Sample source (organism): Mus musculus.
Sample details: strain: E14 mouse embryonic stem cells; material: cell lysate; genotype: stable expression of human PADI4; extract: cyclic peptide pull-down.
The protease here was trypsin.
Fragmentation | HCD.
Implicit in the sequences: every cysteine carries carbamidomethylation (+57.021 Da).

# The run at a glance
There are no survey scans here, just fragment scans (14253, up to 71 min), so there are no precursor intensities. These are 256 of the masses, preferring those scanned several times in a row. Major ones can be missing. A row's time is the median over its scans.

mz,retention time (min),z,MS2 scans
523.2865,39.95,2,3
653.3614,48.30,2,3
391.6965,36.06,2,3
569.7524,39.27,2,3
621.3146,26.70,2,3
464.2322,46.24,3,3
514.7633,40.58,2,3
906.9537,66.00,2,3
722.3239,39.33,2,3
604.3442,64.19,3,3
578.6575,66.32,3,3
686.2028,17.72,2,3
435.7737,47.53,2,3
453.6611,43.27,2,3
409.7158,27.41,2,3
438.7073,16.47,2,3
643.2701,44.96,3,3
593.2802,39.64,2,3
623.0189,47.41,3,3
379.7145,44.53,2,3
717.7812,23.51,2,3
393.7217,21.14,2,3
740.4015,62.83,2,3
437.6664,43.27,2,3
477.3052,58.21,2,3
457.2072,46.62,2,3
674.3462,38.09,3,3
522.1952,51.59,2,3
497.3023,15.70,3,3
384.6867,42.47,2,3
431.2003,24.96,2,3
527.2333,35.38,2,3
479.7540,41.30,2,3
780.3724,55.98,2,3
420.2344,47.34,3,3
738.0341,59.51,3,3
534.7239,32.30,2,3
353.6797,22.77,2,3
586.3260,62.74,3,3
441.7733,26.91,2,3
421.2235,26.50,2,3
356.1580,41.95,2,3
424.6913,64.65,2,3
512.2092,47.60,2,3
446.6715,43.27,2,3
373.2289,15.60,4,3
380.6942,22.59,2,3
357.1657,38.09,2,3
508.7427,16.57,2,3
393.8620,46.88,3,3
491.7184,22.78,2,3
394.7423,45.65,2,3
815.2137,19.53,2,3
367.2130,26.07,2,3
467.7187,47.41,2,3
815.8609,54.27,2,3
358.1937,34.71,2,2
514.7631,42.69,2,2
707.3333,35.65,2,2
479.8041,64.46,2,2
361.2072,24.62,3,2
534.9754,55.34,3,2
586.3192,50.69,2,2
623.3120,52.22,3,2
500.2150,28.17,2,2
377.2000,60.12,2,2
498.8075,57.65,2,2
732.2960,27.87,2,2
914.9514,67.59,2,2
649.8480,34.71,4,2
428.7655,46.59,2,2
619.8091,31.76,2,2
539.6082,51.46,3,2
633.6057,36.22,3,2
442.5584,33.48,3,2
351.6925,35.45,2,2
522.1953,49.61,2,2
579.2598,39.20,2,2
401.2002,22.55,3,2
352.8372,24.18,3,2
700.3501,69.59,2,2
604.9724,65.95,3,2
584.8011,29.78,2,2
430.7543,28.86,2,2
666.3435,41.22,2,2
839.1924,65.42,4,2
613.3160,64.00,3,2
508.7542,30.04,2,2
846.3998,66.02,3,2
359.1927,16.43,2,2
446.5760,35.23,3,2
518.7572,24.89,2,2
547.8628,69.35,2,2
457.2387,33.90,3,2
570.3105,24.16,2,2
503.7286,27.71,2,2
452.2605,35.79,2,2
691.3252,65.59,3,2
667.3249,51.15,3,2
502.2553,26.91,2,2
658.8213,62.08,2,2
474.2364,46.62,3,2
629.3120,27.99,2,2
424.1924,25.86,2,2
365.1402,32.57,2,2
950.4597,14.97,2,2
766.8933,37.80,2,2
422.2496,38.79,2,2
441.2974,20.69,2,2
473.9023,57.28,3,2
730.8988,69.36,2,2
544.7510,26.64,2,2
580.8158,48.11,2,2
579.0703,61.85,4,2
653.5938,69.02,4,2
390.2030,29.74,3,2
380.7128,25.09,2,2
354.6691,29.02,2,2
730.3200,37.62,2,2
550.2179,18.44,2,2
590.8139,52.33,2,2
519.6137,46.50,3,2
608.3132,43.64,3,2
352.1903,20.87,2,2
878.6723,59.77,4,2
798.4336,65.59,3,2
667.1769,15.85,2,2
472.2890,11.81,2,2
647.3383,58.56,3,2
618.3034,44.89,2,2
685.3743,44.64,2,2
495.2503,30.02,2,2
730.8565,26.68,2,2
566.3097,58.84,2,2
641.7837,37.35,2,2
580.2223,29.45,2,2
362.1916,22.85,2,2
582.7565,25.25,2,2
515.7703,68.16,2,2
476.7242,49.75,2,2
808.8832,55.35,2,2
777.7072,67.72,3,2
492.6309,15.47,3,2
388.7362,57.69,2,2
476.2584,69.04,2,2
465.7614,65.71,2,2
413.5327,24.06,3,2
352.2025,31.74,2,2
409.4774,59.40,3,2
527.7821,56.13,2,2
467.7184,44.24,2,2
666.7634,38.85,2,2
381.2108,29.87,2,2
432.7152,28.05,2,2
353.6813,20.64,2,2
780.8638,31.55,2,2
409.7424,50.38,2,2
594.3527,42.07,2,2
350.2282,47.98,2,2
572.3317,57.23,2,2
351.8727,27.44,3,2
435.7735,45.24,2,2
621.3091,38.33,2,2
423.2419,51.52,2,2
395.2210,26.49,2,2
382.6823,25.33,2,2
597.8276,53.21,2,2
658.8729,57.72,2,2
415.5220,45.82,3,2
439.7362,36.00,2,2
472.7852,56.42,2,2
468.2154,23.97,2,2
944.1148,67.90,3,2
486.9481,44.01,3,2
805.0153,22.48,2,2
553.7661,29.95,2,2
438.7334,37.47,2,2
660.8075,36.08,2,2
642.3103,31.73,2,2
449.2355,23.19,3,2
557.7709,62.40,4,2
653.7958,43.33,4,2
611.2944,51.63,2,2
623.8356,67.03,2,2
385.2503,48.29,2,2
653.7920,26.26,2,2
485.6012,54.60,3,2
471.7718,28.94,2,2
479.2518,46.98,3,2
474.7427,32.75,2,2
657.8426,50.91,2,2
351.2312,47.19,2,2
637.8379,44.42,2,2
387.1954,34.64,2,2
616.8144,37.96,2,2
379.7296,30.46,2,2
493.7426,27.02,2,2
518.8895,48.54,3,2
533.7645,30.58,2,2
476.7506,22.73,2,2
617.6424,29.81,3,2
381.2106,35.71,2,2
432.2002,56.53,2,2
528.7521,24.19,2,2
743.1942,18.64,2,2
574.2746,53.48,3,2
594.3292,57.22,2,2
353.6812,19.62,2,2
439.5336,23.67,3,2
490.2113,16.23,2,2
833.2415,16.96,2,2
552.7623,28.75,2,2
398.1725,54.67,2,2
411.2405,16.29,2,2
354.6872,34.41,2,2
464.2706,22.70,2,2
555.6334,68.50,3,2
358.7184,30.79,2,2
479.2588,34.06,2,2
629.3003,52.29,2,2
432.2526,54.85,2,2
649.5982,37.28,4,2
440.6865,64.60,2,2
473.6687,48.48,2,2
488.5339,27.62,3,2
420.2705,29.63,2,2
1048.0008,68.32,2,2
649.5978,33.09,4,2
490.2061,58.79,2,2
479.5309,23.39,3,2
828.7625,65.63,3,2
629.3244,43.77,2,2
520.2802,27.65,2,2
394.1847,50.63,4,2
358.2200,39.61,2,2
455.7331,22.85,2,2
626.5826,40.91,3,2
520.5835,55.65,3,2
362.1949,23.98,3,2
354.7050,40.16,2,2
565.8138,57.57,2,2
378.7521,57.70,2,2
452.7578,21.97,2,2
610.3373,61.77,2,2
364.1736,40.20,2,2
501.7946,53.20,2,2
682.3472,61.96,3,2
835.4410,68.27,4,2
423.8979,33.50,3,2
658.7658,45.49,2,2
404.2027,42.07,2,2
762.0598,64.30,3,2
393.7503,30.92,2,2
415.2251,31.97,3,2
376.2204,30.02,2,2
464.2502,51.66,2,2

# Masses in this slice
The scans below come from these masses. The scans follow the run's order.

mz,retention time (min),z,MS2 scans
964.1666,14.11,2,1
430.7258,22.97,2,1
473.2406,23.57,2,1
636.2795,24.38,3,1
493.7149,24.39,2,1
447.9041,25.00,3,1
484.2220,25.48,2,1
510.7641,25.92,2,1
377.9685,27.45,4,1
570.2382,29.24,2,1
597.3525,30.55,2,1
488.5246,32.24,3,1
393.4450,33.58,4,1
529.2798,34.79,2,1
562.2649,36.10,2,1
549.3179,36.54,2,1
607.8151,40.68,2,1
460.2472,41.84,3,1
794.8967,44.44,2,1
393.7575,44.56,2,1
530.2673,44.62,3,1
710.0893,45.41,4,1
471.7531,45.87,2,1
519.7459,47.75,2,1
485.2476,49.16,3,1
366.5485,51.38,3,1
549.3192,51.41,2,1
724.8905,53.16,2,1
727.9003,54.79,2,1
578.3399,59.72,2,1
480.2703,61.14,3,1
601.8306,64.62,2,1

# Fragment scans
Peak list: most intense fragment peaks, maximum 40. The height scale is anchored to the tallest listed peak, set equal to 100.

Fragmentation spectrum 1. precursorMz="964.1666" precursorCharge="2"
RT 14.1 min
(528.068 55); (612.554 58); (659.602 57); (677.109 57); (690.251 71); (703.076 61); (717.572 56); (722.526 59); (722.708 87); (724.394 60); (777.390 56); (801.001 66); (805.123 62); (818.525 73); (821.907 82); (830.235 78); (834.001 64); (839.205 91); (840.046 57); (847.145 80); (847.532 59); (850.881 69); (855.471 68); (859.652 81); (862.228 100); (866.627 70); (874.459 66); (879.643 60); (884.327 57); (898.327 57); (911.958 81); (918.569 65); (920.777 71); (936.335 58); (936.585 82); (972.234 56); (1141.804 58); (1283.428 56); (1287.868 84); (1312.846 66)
Candidate: unassigned

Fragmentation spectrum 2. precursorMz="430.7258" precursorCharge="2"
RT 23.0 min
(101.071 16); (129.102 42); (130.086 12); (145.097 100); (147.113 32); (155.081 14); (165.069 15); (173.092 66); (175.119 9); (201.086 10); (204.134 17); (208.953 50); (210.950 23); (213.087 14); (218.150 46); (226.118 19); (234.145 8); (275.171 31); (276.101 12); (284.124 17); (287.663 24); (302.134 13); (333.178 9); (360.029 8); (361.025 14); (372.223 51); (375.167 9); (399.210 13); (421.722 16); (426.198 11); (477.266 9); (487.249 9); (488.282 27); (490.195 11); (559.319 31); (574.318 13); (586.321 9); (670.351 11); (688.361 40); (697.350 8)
Candidate: TAEAGGVAGK - near certain
Ions assigned: y1 147.113, y2 204.134, y3 275.171, y6 488.282, y7 559.319, y8 688.361, b2 173.092, b3 302.134, y1-18 129.102, y1-17 130.086, y8-18 670.351, b2-18 155.081, b3-18 284.124, a2 145.097, prec-18^2+ 421.722, int AE 201.086

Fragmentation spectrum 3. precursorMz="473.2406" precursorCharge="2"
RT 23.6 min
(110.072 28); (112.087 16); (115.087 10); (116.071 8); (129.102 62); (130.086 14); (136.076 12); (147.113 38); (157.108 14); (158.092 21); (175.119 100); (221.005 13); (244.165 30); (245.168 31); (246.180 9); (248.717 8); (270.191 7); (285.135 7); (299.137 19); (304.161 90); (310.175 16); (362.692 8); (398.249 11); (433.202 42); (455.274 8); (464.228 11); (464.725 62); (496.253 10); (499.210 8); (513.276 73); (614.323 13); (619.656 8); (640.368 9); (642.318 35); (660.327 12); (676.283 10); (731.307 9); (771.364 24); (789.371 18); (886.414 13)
Candidate: RLQDEER - near certain
Ions assigned: y1 175.119, y2 304.161, y3 433.202, y5 676.283, y6 789.371, b2 270.191, b3 398.249, b4 513.276, b5 642.318, b6 771.364, y1-18 157.108, y1-17 158.092, b4-17 496.253, a5 614.323, prec-17^2+ 464.725, R-17 immonium 112.087

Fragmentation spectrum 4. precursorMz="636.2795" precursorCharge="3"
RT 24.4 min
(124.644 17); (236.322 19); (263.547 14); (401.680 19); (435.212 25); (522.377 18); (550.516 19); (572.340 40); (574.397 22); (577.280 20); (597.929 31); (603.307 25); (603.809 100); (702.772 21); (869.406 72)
Candidate: VSSSEQNSAM[Oxidation]PEGGASHSK via the M+1 peak - toss-up
Ions assigned: y9 869.406, y9^2+ 435.212

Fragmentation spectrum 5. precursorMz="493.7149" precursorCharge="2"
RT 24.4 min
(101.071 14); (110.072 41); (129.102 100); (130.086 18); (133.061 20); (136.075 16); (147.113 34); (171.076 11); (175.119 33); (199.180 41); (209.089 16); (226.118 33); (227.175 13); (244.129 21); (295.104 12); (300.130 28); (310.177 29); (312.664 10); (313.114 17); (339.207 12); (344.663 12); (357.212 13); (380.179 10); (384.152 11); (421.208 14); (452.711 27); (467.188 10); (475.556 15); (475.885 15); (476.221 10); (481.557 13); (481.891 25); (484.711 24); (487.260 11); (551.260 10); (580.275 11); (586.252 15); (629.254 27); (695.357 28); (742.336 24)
Candidate: QSNAM[Oxidation]EYK - very likely
Ions assigned: y1 147.113, y2 310.177, y4 586.252, y1-18 129.102, y1-17 130.086, y3-18 421.208, b3-17 313.114, b4-17 384.152, a1 101.071, prec-18^2+ 484.711, Y immonium 136.075

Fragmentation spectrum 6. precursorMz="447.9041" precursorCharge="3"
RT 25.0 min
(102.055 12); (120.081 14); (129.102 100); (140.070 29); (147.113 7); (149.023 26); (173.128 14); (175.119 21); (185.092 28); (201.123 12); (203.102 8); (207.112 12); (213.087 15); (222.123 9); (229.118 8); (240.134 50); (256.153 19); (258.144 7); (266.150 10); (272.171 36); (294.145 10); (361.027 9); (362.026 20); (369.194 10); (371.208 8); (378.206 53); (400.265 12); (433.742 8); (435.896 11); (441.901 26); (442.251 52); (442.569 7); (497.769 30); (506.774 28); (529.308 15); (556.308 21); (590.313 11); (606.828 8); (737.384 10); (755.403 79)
Candidate: ETVEKPEEKPR - near certain
Ions assigned: y1 175.119, y2 272.171, y3 400.265, y4 529.308, y6 755.403, y6^2+ 378.206, y7^2+ 442.251, y8^2+ 506.774, y9^2+ 556.308, y9^3+ 371.208, y10^2+ 606.828, y4-18^2+ 256.153, y7-17^2+ 433.742, y8-18^2+ 497.769, b2-18 213.087, a1 102.055, a2 203.102, prec-18^3+ 441.901, int TV-28 173.128, int TV 201.123, int VE 229.118, int EK-18 240.134, int EK 258.144

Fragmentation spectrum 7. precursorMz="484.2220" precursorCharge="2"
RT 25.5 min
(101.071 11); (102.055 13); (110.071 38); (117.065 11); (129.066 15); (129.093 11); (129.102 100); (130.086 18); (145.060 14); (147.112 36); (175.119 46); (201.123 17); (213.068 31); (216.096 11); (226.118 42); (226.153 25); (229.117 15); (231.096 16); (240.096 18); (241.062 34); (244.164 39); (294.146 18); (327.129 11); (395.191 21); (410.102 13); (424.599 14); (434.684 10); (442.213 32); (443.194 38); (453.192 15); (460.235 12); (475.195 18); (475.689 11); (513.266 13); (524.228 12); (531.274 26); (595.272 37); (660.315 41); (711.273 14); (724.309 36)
Candidate: GSVEAETM[Oxidation]K - near certain
Ions assigned: y1 147.112, y2 294.146, y3 395.191, y4 524.228, y5 595.272, y6 724.309, b2 145.060, y1-18 129.102, y1-17 130.086, y4-64 460.235, y5-64 531.274, y6-64 660.315, b3-18 226.118, a2 117.065, E immonium 102.055

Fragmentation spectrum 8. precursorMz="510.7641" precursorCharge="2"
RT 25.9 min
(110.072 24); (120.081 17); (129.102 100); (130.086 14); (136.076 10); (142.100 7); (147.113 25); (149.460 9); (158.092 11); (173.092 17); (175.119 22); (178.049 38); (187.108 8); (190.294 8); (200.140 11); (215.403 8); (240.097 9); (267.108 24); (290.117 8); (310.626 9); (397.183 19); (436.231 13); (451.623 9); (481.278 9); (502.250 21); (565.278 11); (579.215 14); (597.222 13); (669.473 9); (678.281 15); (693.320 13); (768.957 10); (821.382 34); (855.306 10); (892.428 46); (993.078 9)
Candidate: KAQQEGGFR - near certain
Ions assigned: y1 175.119, y4 436.231, y5 565.278, y6 693.320, y7 821.382, y8 892.428, b2 200.140, y1-17 158.092, prec-17^2+ 502.250, F immonium 120.081

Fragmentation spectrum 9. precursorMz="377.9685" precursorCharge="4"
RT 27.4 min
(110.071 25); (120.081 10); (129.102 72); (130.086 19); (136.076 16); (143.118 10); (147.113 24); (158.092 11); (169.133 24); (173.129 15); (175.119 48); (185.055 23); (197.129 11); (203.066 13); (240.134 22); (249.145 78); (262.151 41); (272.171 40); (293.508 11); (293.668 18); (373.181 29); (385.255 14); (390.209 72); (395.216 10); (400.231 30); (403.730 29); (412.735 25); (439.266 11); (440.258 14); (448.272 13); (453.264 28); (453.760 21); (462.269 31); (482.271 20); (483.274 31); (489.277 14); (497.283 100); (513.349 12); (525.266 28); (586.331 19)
Candidate: KKLESHTVPVQSR - near certain
Ions assigned: y1 175.119, y2 262.151, y3 390.209, y4 489.277, y5 586.331, y5^2+ 293.668, b2^2+ 129.102, b7^2+ 412.735, b8^2+ 462.269, y1-17 158.092, y3-17 373.181, b7-18^2+ 403.730, b8-18^2+ 453.264, b8-17^2+ 453.760, int VP-28 169.133, int VP 197.129, H immonium 110.071

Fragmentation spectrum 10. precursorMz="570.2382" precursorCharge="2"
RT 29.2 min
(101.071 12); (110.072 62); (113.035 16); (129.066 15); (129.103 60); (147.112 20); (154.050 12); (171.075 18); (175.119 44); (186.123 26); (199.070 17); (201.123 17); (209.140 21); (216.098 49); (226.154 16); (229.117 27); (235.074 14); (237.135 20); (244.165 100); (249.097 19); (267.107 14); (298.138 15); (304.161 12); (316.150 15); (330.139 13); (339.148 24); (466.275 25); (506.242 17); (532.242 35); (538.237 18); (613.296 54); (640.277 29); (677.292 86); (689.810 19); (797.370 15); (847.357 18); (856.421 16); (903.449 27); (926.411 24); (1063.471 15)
Candidate: LDSM[Oxidation]PM[Oxidation]EER - near certain
Ions assigned: y1 175.119, y2 304.161, y5 677.292, y5^2+ 339.148, b2 229.117, b3 316.150, y5-64 613.296, y7-64 847.357, b3-18 298.138, a2 201.123, prec-64^2+ 538.237

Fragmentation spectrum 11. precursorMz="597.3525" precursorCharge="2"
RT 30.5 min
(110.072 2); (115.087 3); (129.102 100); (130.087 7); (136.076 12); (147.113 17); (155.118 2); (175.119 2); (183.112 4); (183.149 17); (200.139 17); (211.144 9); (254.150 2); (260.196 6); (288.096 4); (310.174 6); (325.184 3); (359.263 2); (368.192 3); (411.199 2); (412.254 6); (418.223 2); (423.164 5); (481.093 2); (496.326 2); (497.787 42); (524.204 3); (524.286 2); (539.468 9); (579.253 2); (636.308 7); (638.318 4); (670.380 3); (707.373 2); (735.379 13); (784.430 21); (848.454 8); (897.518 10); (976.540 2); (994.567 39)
Candidate: AKPLNSSHVLK - near certain
Ions assigned: y1 147.113, y2 260.196, y3 359.263, y4 496.326, y7 784.430, y8 897.518, y9 994.567, y9^2+ 497.787, b2 200.139, b8^2+ 418.223, y1-18 129.102, y1-17 130.087, b2-17 183.112, b5-17^2+ 254.150, int PL-28 183.149, int PL 211.144, int PLN 325.184, int SSHV 411.199, int PLNSSH 636.308, H immonium 110.072

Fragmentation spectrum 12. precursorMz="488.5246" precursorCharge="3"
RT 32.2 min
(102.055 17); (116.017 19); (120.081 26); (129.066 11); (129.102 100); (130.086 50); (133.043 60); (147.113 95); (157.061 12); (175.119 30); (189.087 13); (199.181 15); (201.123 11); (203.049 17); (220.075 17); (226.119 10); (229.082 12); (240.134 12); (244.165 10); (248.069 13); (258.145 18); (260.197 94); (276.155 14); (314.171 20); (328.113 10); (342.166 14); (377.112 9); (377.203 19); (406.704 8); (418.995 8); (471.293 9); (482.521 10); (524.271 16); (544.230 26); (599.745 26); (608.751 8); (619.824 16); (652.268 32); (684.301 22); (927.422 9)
Candidate: CSECDKCFTEK - near certain
Ions assigned: y1 147.113, y2 276.155, y3 377.203, y4 524.271, y5 684.301, y6^2+ 406.704, y7 927.422, y8^2+ 544.230, y9^2+ 608.751, y10^2+ 652.268, b2 248.069, b3 377.112, y1-18 129.102, y1-17 130.086, y2-18 258.145, y9-18^2+ 599.745, a1 133.043, a2 220.075, prec-18^3+ 482.521, E immonium 102.055, F immonium 120.081

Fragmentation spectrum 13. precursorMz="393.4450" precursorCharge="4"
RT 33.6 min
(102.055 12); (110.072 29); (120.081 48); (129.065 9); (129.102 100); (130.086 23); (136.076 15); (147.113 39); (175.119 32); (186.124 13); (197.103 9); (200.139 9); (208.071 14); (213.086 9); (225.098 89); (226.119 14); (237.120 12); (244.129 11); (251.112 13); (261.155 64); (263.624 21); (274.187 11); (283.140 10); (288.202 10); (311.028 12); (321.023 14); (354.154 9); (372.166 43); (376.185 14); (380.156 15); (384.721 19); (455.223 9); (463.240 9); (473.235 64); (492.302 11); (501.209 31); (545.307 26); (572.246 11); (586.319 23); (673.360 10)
Candidate: SHFEANNGKLPDNK - near certain
Ions assigned: y1 147.113, y2 261.155, y3 376.185, y4 473.235, y4^2+ 237.120, y5 586.319, b2 225.098, b3 372.166, b4 501.209, b5 572.246, y1-18 129.102, y1-17 130.086, y2-17 244.129, y4-18 455.223, b3-18 354.154, a2 197.103, int GK 186.124, int PD 213.086, E immonium 102.055, H immonium 110.072, F immonium 120.081

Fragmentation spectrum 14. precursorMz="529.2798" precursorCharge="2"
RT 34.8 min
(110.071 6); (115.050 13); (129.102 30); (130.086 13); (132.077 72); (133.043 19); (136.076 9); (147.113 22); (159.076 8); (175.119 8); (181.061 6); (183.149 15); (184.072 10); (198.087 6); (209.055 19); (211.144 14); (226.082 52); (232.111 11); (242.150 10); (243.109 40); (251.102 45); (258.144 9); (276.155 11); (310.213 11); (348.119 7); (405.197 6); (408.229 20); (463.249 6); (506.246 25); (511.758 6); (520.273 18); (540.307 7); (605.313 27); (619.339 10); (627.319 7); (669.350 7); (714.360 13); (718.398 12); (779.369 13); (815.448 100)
Candidate: NQPIVTEEK - near certain
Ions assigned: y1 147.113, y2 276.155, y3 405.197, y4 506.246, y5 605.313, y6 718.398, y7 815.448, y7^2+ 408.229, b2 243.109, y1-18 129.102, y1-17 130.086, y2-18 258.144, y8-18^2+ 463.249, b2-17 226.082, prec-18^2+ 520.273, int PI-28 183.149, int PI 211.144, int PIV 310.213

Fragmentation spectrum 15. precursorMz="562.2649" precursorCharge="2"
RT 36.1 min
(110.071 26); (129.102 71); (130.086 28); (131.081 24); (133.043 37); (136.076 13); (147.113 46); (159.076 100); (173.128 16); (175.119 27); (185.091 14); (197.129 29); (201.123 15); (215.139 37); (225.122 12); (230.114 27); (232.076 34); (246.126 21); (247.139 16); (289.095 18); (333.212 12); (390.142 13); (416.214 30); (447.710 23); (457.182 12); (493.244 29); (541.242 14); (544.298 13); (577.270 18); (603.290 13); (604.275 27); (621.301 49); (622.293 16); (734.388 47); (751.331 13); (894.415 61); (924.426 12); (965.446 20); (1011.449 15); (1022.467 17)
Candidate: TGACIQCSVK - near certain
Ions assigned: y1 147.113, y3 333.212, y4 493.244, y5 621.301, y6 734.388, y7 894.415, y7^2+ 447.710, y8 965.446, y9 1022.467, b2 159.076, b3 230.114, b4 390.142, y1-18 129.102, y1-17 130.086, y5-18 603.290, y5-17 604.275, a2 131.081, int AC 232.076, int QC 289.095, C(cam) immonium 133.043

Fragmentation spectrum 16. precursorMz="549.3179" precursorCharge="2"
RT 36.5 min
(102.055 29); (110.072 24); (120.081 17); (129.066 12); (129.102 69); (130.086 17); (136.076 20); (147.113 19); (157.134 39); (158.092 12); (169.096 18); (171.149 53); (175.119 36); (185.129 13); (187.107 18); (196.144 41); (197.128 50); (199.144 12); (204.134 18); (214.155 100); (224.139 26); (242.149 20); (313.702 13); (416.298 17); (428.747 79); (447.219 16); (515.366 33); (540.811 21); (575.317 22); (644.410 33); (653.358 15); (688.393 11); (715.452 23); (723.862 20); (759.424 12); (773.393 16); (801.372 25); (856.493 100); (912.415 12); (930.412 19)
Candidate: QLPAIKNEGK - near certain
Ions assigned: y1 147.113, y2 204.134, y4 447.219, y5 575.317, y6 688.393, y7 759.424, y8 856.493, y8^2+ 428.747, b2 242.149, y1-18 129.102, y1-17 130.086, y2-17 187.107, b2-18 224.139, a2 214.155, prec-17^2+ 540.811, int AI-28 157.134, int PA 169.096, int AI 185.129, int PAIKNE 653.358, E immonium 102.055
Likely co-fragmented peptide: VVDRDSEEAEVIRK/3 at m/z 548.96, with b2 199.144, y3 416.298, y4 515.366, y5 644.410, b7 801.372, b8 930.412

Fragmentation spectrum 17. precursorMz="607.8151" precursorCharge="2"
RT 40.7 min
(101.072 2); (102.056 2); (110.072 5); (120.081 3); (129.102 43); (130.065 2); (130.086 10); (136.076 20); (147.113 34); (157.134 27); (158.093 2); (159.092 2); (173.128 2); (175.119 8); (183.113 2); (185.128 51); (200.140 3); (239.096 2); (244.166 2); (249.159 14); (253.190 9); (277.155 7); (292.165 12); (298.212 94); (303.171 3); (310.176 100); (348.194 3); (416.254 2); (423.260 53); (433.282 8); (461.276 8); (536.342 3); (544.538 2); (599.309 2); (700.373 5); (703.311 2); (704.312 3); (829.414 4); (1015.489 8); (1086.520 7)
Candidate: KAWENSPNLR - very likely
Ions assigned: y1 175.119, y6 700.373, y7 829.414, y8 1015.489, y9 1086.520, b2 200.140, y1-17 158.093, b2-17 183.113, prec-17^2+ 599.309, E immonium 102.056, W immonium 159.092

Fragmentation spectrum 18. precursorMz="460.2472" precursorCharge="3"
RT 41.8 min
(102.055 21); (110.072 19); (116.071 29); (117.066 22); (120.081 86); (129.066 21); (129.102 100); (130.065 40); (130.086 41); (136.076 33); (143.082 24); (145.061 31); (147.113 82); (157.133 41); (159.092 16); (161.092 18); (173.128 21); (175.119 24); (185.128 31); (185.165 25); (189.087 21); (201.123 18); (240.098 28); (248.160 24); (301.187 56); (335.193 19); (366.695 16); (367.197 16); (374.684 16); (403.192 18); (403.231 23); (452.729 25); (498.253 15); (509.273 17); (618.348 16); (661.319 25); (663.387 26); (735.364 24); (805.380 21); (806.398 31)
Candidate: KTNNTTTKQTNK - very likely
Ions assigned: y1 147.113, y5 618.348, b9^2+ 509.273, y1-18 129.102, y1-17 130.086

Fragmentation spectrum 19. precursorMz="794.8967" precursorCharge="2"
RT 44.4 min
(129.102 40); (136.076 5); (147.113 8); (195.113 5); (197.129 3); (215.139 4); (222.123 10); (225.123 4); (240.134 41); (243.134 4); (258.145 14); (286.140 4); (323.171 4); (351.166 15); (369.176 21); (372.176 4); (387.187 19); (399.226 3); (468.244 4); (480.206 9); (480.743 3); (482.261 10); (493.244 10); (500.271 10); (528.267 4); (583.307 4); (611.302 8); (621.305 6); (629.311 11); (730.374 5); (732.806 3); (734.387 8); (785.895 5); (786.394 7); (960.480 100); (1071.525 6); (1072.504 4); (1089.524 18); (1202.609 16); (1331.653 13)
Candidate: EKELEPELQCSVK - near certain
Ions assigned: y1 147.113, y4 493.244, y5 621.305, y6 734.387, y8 960.480, y8^2+ 480.743, y9 1089.524, y10 1202.609, y11 1331.653, y12^2+ 730.374, b2 258.145, b3 387.187, b4 500.271, b5 629.311, y1-18 129.102, y9-17 1072.504, b2-18 240.134, b3-18 369.176, b4-18 482.261, b5-18 611.302, prec-18^2+ 785.895, int EL-28 215.139, int EL-18 225.123, int EL 243.134, int ELE 372.176, int PELQ 468.244, prec-18^2+ M+1 786.394

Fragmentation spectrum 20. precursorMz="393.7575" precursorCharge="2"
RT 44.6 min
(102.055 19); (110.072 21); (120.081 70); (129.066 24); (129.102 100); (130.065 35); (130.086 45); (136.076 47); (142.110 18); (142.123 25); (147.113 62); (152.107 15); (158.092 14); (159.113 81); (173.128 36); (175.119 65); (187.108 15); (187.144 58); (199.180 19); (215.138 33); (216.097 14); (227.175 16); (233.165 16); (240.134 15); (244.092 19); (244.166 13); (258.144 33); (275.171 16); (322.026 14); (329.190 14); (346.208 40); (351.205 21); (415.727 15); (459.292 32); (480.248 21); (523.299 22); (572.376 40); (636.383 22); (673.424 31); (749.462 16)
Candidate: LTIIAQK - near certain
Ions assigned: y1 147.113, y2 275.171, y3 346.208, y4 459.292, y5 572.376, y6 673.424, b2 215.138, y1-18 129.102, y1-17 130.086, y2-17 258.144, a2 187.144

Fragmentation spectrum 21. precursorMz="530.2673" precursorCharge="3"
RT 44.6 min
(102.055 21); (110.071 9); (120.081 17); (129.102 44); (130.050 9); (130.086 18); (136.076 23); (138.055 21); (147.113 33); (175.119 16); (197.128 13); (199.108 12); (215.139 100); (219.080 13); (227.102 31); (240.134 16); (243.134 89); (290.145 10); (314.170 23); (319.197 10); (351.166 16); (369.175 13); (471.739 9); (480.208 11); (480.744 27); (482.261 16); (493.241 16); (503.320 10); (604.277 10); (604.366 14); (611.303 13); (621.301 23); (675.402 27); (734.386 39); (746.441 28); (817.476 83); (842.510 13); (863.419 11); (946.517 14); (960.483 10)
Same neutral mass as scan 19, at another charge and at about the same time. Shared peaks include scan 19's y1, y4, y5, y6, y8 and y8^2+.
Candidate: EKELEPELQCSVK - near certain
Ions assigned: y1 147.113, y4 493.241, y5 621.301, y6 734.386, y7 863.419, y8 960.483, y8^2+ 480.744, y1-18 129.102, y1-17 130.086, y5-17 604.277, y8-18^2+ 471.739, b2-18 240.134, b3-18 369.175, b4-18 482.261, b5-18 611.303, a1 102.055
Likely co-fragmented peptide: LEAAATALATK/2 at m/z 530.31, with b2 243.134, b3 314.170, y3 319.197, y5 503.320, y6 604.366, y7 675.402, y8 746.441, y9 817.476, y10 946.517

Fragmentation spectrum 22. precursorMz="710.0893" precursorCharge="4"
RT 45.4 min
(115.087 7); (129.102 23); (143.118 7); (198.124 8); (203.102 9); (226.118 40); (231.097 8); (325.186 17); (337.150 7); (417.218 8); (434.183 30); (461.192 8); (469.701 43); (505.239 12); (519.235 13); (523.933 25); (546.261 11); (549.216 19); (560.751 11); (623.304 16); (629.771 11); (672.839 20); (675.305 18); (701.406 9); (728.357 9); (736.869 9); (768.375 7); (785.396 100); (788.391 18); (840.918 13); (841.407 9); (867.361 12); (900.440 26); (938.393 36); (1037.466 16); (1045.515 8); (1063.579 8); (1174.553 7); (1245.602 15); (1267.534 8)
Candidate: KGHEENGDAVTEPQVAEEKIEEANGR via the M+1 peak - near certain
Ions assigned: y4 417.218, y5 546.261, y6 675.305, y7 788.391, y9 1045.515, y11 1245.602, y11^2+ 623.304, y12^2+ 672.839, y13^2+ 736.869, y14^2+ 785.396, y14^3+ 523.933, y16^2+ 900.440, b8 867.361, b8^2+ 434.183, b9 938.393, b9^2+ 469.701, b10 1037.466, b10^2+ 519.235, y13-17^2+ 728.357, y15-18^2+ 840.918, y15-17^2+ 841.407, b9-17^2+ 461.192, b11-18^2+ 560.751, int PQ-28 198.124, int TE-28 203.102, int PQ 226.118, int TE 231.097, int PQV 325.186

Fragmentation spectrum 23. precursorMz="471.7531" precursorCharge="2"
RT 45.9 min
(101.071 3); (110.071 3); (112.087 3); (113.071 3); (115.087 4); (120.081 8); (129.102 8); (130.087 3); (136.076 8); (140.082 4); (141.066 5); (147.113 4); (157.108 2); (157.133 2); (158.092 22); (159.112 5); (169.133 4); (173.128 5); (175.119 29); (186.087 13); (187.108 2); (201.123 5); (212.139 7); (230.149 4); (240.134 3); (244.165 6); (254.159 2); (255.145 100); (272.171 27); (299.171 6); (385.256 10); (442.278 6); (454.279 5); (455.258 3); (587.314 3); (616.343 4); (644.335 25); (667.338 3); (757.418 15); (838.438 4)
Candidate: NALGSDLPR - near certain
Ions assigned: y1 175.119, y2 272.171, y3 385.256, y5 587.314, y6 644.335, y7 757.418, b2 186.087, b3 299.171, y1-18 157.108, y2-18 254.159, y2-17 255.145, a2 158.092, R-17 immonium 112.087

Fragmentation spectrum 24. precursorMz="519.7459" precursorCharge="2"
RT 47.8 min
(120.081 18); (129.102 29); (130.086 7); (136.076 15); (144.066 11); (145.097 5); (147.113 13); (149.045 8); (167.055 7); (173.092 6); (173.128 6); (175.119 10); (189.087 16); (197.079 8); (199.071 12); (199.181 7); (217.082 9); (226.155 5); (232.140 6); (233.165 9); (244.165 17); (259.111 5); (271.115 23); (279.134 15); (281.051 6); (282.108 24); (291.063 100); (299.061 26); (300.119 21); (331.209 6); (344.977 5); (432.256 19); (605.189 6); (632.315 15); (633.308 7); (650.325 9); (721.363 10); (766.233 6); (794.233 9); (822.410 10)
Candidate: DTTAW[Dioxidation]TVGR - very likely
Ions assigned: y1 175.119, y2 232.140, y3 331.209, y4 432.256, y5 650.325, y6 721.363, y7 822.410, b2 217.082, y5-18 632.315, b2-18 199.071, b3-18 300.119, a2 189.087

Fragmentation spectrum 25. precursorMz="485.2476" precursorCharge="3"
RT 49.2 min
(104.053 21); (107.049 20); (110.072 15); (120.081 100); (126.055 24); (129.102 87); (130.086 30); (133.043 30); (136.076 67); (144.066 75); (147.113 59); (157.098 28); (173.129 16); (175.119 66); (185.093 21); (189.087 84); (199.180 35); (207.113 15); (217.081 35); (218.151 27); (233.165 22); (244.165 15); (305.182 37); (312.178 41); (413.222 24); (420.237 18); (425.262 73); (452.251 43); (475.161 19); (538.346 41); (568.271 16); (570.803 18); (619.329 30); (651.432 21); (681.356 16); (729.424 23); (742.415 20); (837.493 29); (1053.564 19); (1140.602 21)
Candidate: DTPSSEGELLIHR - near certain
Ions assigned: y1 175.119, y2 312.178, y3 425.262, y4 538.346, y5 651.432, y7 837.493, y9 1053.564, y10 1140.602, y10^2+ 570.803, y11^2+ 619.329, y11^3+ 413.222, b2 217.081, a2 189.087, H immonium 110.072

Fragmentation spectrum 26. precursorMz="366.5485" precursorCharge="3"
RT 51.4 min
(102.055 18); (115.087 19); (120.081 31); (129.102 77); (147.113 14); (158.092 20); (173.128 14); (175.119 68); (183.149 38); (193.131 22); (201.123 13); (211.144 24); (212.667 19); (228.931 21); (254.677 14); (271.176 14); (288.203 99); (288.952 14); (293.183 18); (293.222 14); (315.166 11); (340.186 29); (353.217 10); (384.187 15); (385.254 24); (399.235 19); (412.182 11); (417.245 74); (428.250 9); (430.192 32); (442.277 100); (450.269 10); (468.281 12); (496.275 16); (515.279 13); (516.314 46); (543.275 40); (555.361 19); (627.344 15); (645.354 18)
Candidate: KGEDILGPLR - near certain
Ions assigned: y1 175.119, y2 288.203, y3 385.254, y3^2+ 193.131, y4 442.277, y5 555.361, b3 315.166, b4 430.192, b5 543.275, y1-17 158.092, y2-17 271.176, b4-18 412.182, a5 515.279, int PL-28 183.149, int PL 211.144, E immonium 102.055

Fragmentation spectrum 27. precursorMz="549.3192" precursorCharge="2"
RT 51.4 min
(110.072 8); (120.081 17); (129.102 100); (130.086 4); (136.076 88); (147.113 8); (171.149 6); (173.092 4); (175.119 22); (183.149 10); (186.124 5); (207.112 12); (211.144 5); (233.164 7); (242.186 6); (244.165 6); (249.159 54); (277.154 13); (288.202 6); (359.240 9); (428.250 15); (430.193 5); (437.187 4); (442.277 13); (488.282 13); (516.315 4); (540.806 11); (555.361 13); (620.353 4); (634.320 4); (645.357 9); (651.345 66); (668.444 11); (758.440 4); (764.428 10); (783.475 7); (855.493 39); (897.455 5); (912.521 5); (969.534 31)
The same neutral mass as scan 26, in a different charge state and at about the same time. Shared peaks include scan 26's b4, y1, y2, y4 and y5.
Candidate: KGEDILGPLR - near certain
Ions assigned: y1 175.119, y2 288.202, y4 442.277, y5 555.361, y6 668.444, y7 783.475, y8 912.521, y9 969.534, b2 186.124, b4 430.193, prec-17^2+ 540.806

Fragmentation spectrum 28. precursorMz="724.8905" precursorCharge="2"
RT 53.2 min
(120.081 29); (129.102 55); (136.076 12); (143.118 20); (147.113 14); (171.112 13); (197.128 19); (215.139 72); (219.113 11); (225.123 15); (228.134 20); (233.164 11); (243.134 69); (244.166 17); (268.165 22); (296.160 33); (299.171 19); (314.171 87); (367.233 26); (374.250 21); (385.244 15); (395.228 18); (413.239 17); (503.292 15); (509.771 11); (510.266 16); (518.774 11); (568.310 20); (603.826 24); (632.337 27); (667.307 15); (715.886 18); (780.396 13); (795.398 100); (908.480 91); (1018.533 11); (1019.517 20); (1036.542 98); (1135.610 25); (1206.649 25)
Candidate: ELAVQIYEEARK - near certain
Ions assigned: y1 147.113, y3 374.250, y4 503.292, y5 632.337, y6 795.398, y7 908.480, y8 1036.542, y8^2+ 518.774, y9 1135.610, y9^2+ 568.310, y10 1206.649, y10^2+ 603.826, b2 243.134, b3 314.171, b4 413.239, y1-18 129.102, y8-18 1018.533, y8-17 1019.517, y8-18^2+ 509.771, y8-17^2+ 510.266, b2-18 225.123, b3-18 296.160, b4-18 395.228, a2 215.139, a4 385.244, prec-18^2+ 715.886, int AV-28 143.118, int AV 171.112, int VQ 228.134, int AVQ 299.171, Y immonium 136.076

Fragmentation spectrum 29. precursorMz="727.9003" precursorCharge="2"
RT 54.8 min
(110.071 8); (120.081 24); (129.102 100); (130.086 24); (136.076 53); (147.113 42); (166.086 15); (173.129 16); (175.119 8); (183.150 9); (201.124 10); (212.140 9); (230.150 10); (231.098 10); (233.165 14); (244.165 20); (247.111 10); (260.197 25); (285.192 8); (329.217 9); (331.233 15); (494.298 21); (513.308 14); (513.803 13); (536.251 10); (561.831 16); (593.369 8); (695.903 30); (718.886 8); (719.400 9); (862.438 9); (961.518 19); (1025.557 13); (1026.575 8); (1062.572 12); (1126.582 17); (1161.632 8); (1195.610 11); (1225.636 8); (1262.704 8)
Candidate: KTVTAM[Oxidation]DVVYALK - near certain
Ions assigned: y1 147.113, y2 260.197, y3 331.233, y4 494.298, y5 593.369, y10 1126.582, y11 1225.636, b2 230.150, b3 329.217, b8 862.438, b11 1195.610, y1-18 129.102, y1-17 130.086, y12-64 1262.704, b2-18 212.140, prec-64^2+ 695.903, prec-18^2+ 718.886, int TV-28 173.129, int TV 201.124, Y immonium 136.076

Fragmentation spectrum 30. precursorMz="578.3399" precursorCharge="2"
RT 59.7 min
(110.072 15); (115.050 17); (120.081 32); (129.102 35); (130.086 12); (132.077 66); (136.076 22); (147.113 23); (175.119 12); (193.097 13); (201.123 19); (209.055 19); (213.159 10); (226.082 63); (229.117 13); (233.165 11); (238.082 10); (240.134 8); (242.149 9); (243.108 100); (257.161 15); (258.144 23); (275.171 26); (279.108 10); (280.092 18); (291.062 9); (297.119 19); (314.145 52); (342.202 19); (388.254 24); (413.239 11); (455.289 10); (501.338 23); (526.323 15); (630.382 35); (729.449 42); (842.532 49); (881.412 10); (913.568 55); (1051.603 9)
Candidate: NQALVELLQK - near certain
Ions assigned: y1 147.113, y2 275.171, y3 388.254, y4 501.338, y5 630.382, y6 729.449, y7 842.532, y8 913.568, b2 243.108, b3 314.145, y1-18 129.102, y1-17 130.086, y2-18 257.161, y2-17 258.144, b2-17 226.082, b3-17 297.119, int VE-28 201.123, int LV 213.159, int VE 229.117, int LQ 242.149, int LVE 342.202, int ALVE 413.239

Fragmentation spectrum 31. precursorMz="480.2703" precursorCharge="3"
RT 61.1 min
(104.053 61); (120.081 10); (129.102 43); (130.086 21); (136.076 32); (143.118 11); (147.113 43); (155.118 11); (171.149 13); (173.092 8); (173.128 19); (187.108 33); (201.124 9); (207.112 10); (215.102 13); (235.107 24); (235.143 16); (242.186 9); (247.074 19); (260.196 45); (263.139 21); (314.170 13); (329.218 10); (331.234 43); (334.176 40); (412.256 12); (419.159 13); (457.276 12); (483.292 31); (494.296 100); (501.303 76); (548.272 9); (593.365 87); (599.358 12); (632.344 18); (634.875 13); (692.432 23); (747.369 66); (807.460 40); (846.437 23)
Relative to scan 29, this peptide measures about 16.00 Da lighter. Recurring here: that scan's b3, y1, y2, y3, y4 and y5. Shifted by that mass: that scan's b8 to 846.437.
Candidate: KTVTAMDVVYALK - near certain
Ions assigned: y1 147.113, y2 260.196, y3 331.234, y4 494.296, y5 593.365, y6 692.432, y7 807.460, b3 329.218, b5 501.303, b6 632.344, b7 747.369, b8 846.437, y1-18 129.102, y1-17 130.086, y2-18 242.186, b4-18 412.256, b5-18 483.292, int TA 173.092, int TV-28 173.128, int DV-28 187.108, int TV 201.124, int YA-28 207.112, int DV 215.102, int YA 235.107, int VY-28 235.143, int MD 247.074, int VY 263.139, int DVV 314.170, int VYA 334.176, int TAMD 419.159, M immonium 104.053, Y immonium 136.076

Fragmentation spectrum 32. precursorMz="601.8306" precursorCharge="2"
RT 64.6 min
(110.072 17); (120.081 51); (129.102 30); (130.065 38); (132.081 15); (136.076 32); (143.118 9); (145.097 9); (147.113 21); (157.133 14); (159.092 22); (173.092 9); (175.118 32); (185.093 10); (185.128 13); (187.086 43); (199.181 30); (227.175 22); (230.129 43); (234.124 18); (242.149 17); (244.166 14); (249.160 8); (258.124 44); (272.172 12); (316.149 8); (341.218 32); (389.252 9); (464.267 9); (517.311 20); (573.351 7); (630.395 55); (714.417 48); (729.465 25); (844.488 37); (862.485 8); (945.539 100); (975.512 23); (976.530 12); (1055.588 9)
Candidate: AWTDVIQTLR - near certain
Ions assigned: y1 175.118, y3 389.252, y4 517.311, y5 630.395, y6 729.465, y7 844.488, y8 945.539, b2 258.124, y8-18^2+ 464.267, a2 230.129, int IQ 242.149, int TDV 316.149, int VIQ 341.218, W immonium 159.092

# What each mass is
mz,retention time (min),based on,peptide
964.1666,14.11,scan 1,unknown
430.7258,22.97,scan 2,TAEAGGVAGK
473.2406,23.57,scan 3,RLQDEER
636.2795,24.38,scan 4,VSSSEQNSAM[Oxidation]PEGGASHSK via the M+1 peak (uncertain)
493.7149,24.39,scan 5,QSNAM[Oxidation]EYK
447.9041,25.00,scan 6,ETVEKPEEKPR
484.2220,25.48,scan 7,GSVEAETM[Oxidation]K
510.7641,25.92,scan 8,KAQQEGGFR
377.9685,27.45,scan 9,KKLESHTVPVQSR
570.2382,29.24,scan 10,LDSM[Oxidation]PM[Oxidation]EER
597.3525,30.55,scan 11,AKPLNSSHVLK
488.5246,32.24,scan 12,CSECDKCFTEK
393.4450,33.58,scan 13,SHFEANNGKLPDNK
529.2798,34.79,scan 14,NQPIVTEEK
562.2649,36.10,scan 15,TGACIQCSVK
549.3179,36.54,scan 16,QLPAIKNEGK
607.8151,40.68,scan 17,KAWENSPNLR
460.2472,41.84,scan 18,KTNNTTTKQTNK
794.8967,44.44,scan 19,EKELEPELQCSVK
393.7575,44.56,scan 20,LTIIAQK
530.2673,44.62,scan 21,EKELEPELQCSVK
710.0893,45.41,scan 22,KGHEENGDAVTEPQVAEEKIEEANGR via the M+1 peak
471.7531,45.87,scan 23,NALGSDLPR
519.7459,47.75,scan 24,DTTAW[Dioxidation]TVGR
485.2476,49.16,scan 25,DTPSSEGELLIHR
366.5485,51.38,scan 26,KGEDILGPLR
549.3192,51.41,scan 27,KGEDILGPLR
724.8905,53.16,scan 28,ELAVQIYEEARK
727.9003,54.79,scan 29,KTVTAM[Oxidation]DVVYALK
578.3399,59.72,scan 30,NQALVELLQK
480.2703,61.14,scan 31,KTVTAMDVVYALK
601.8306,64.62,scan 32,AWTDVIQTLR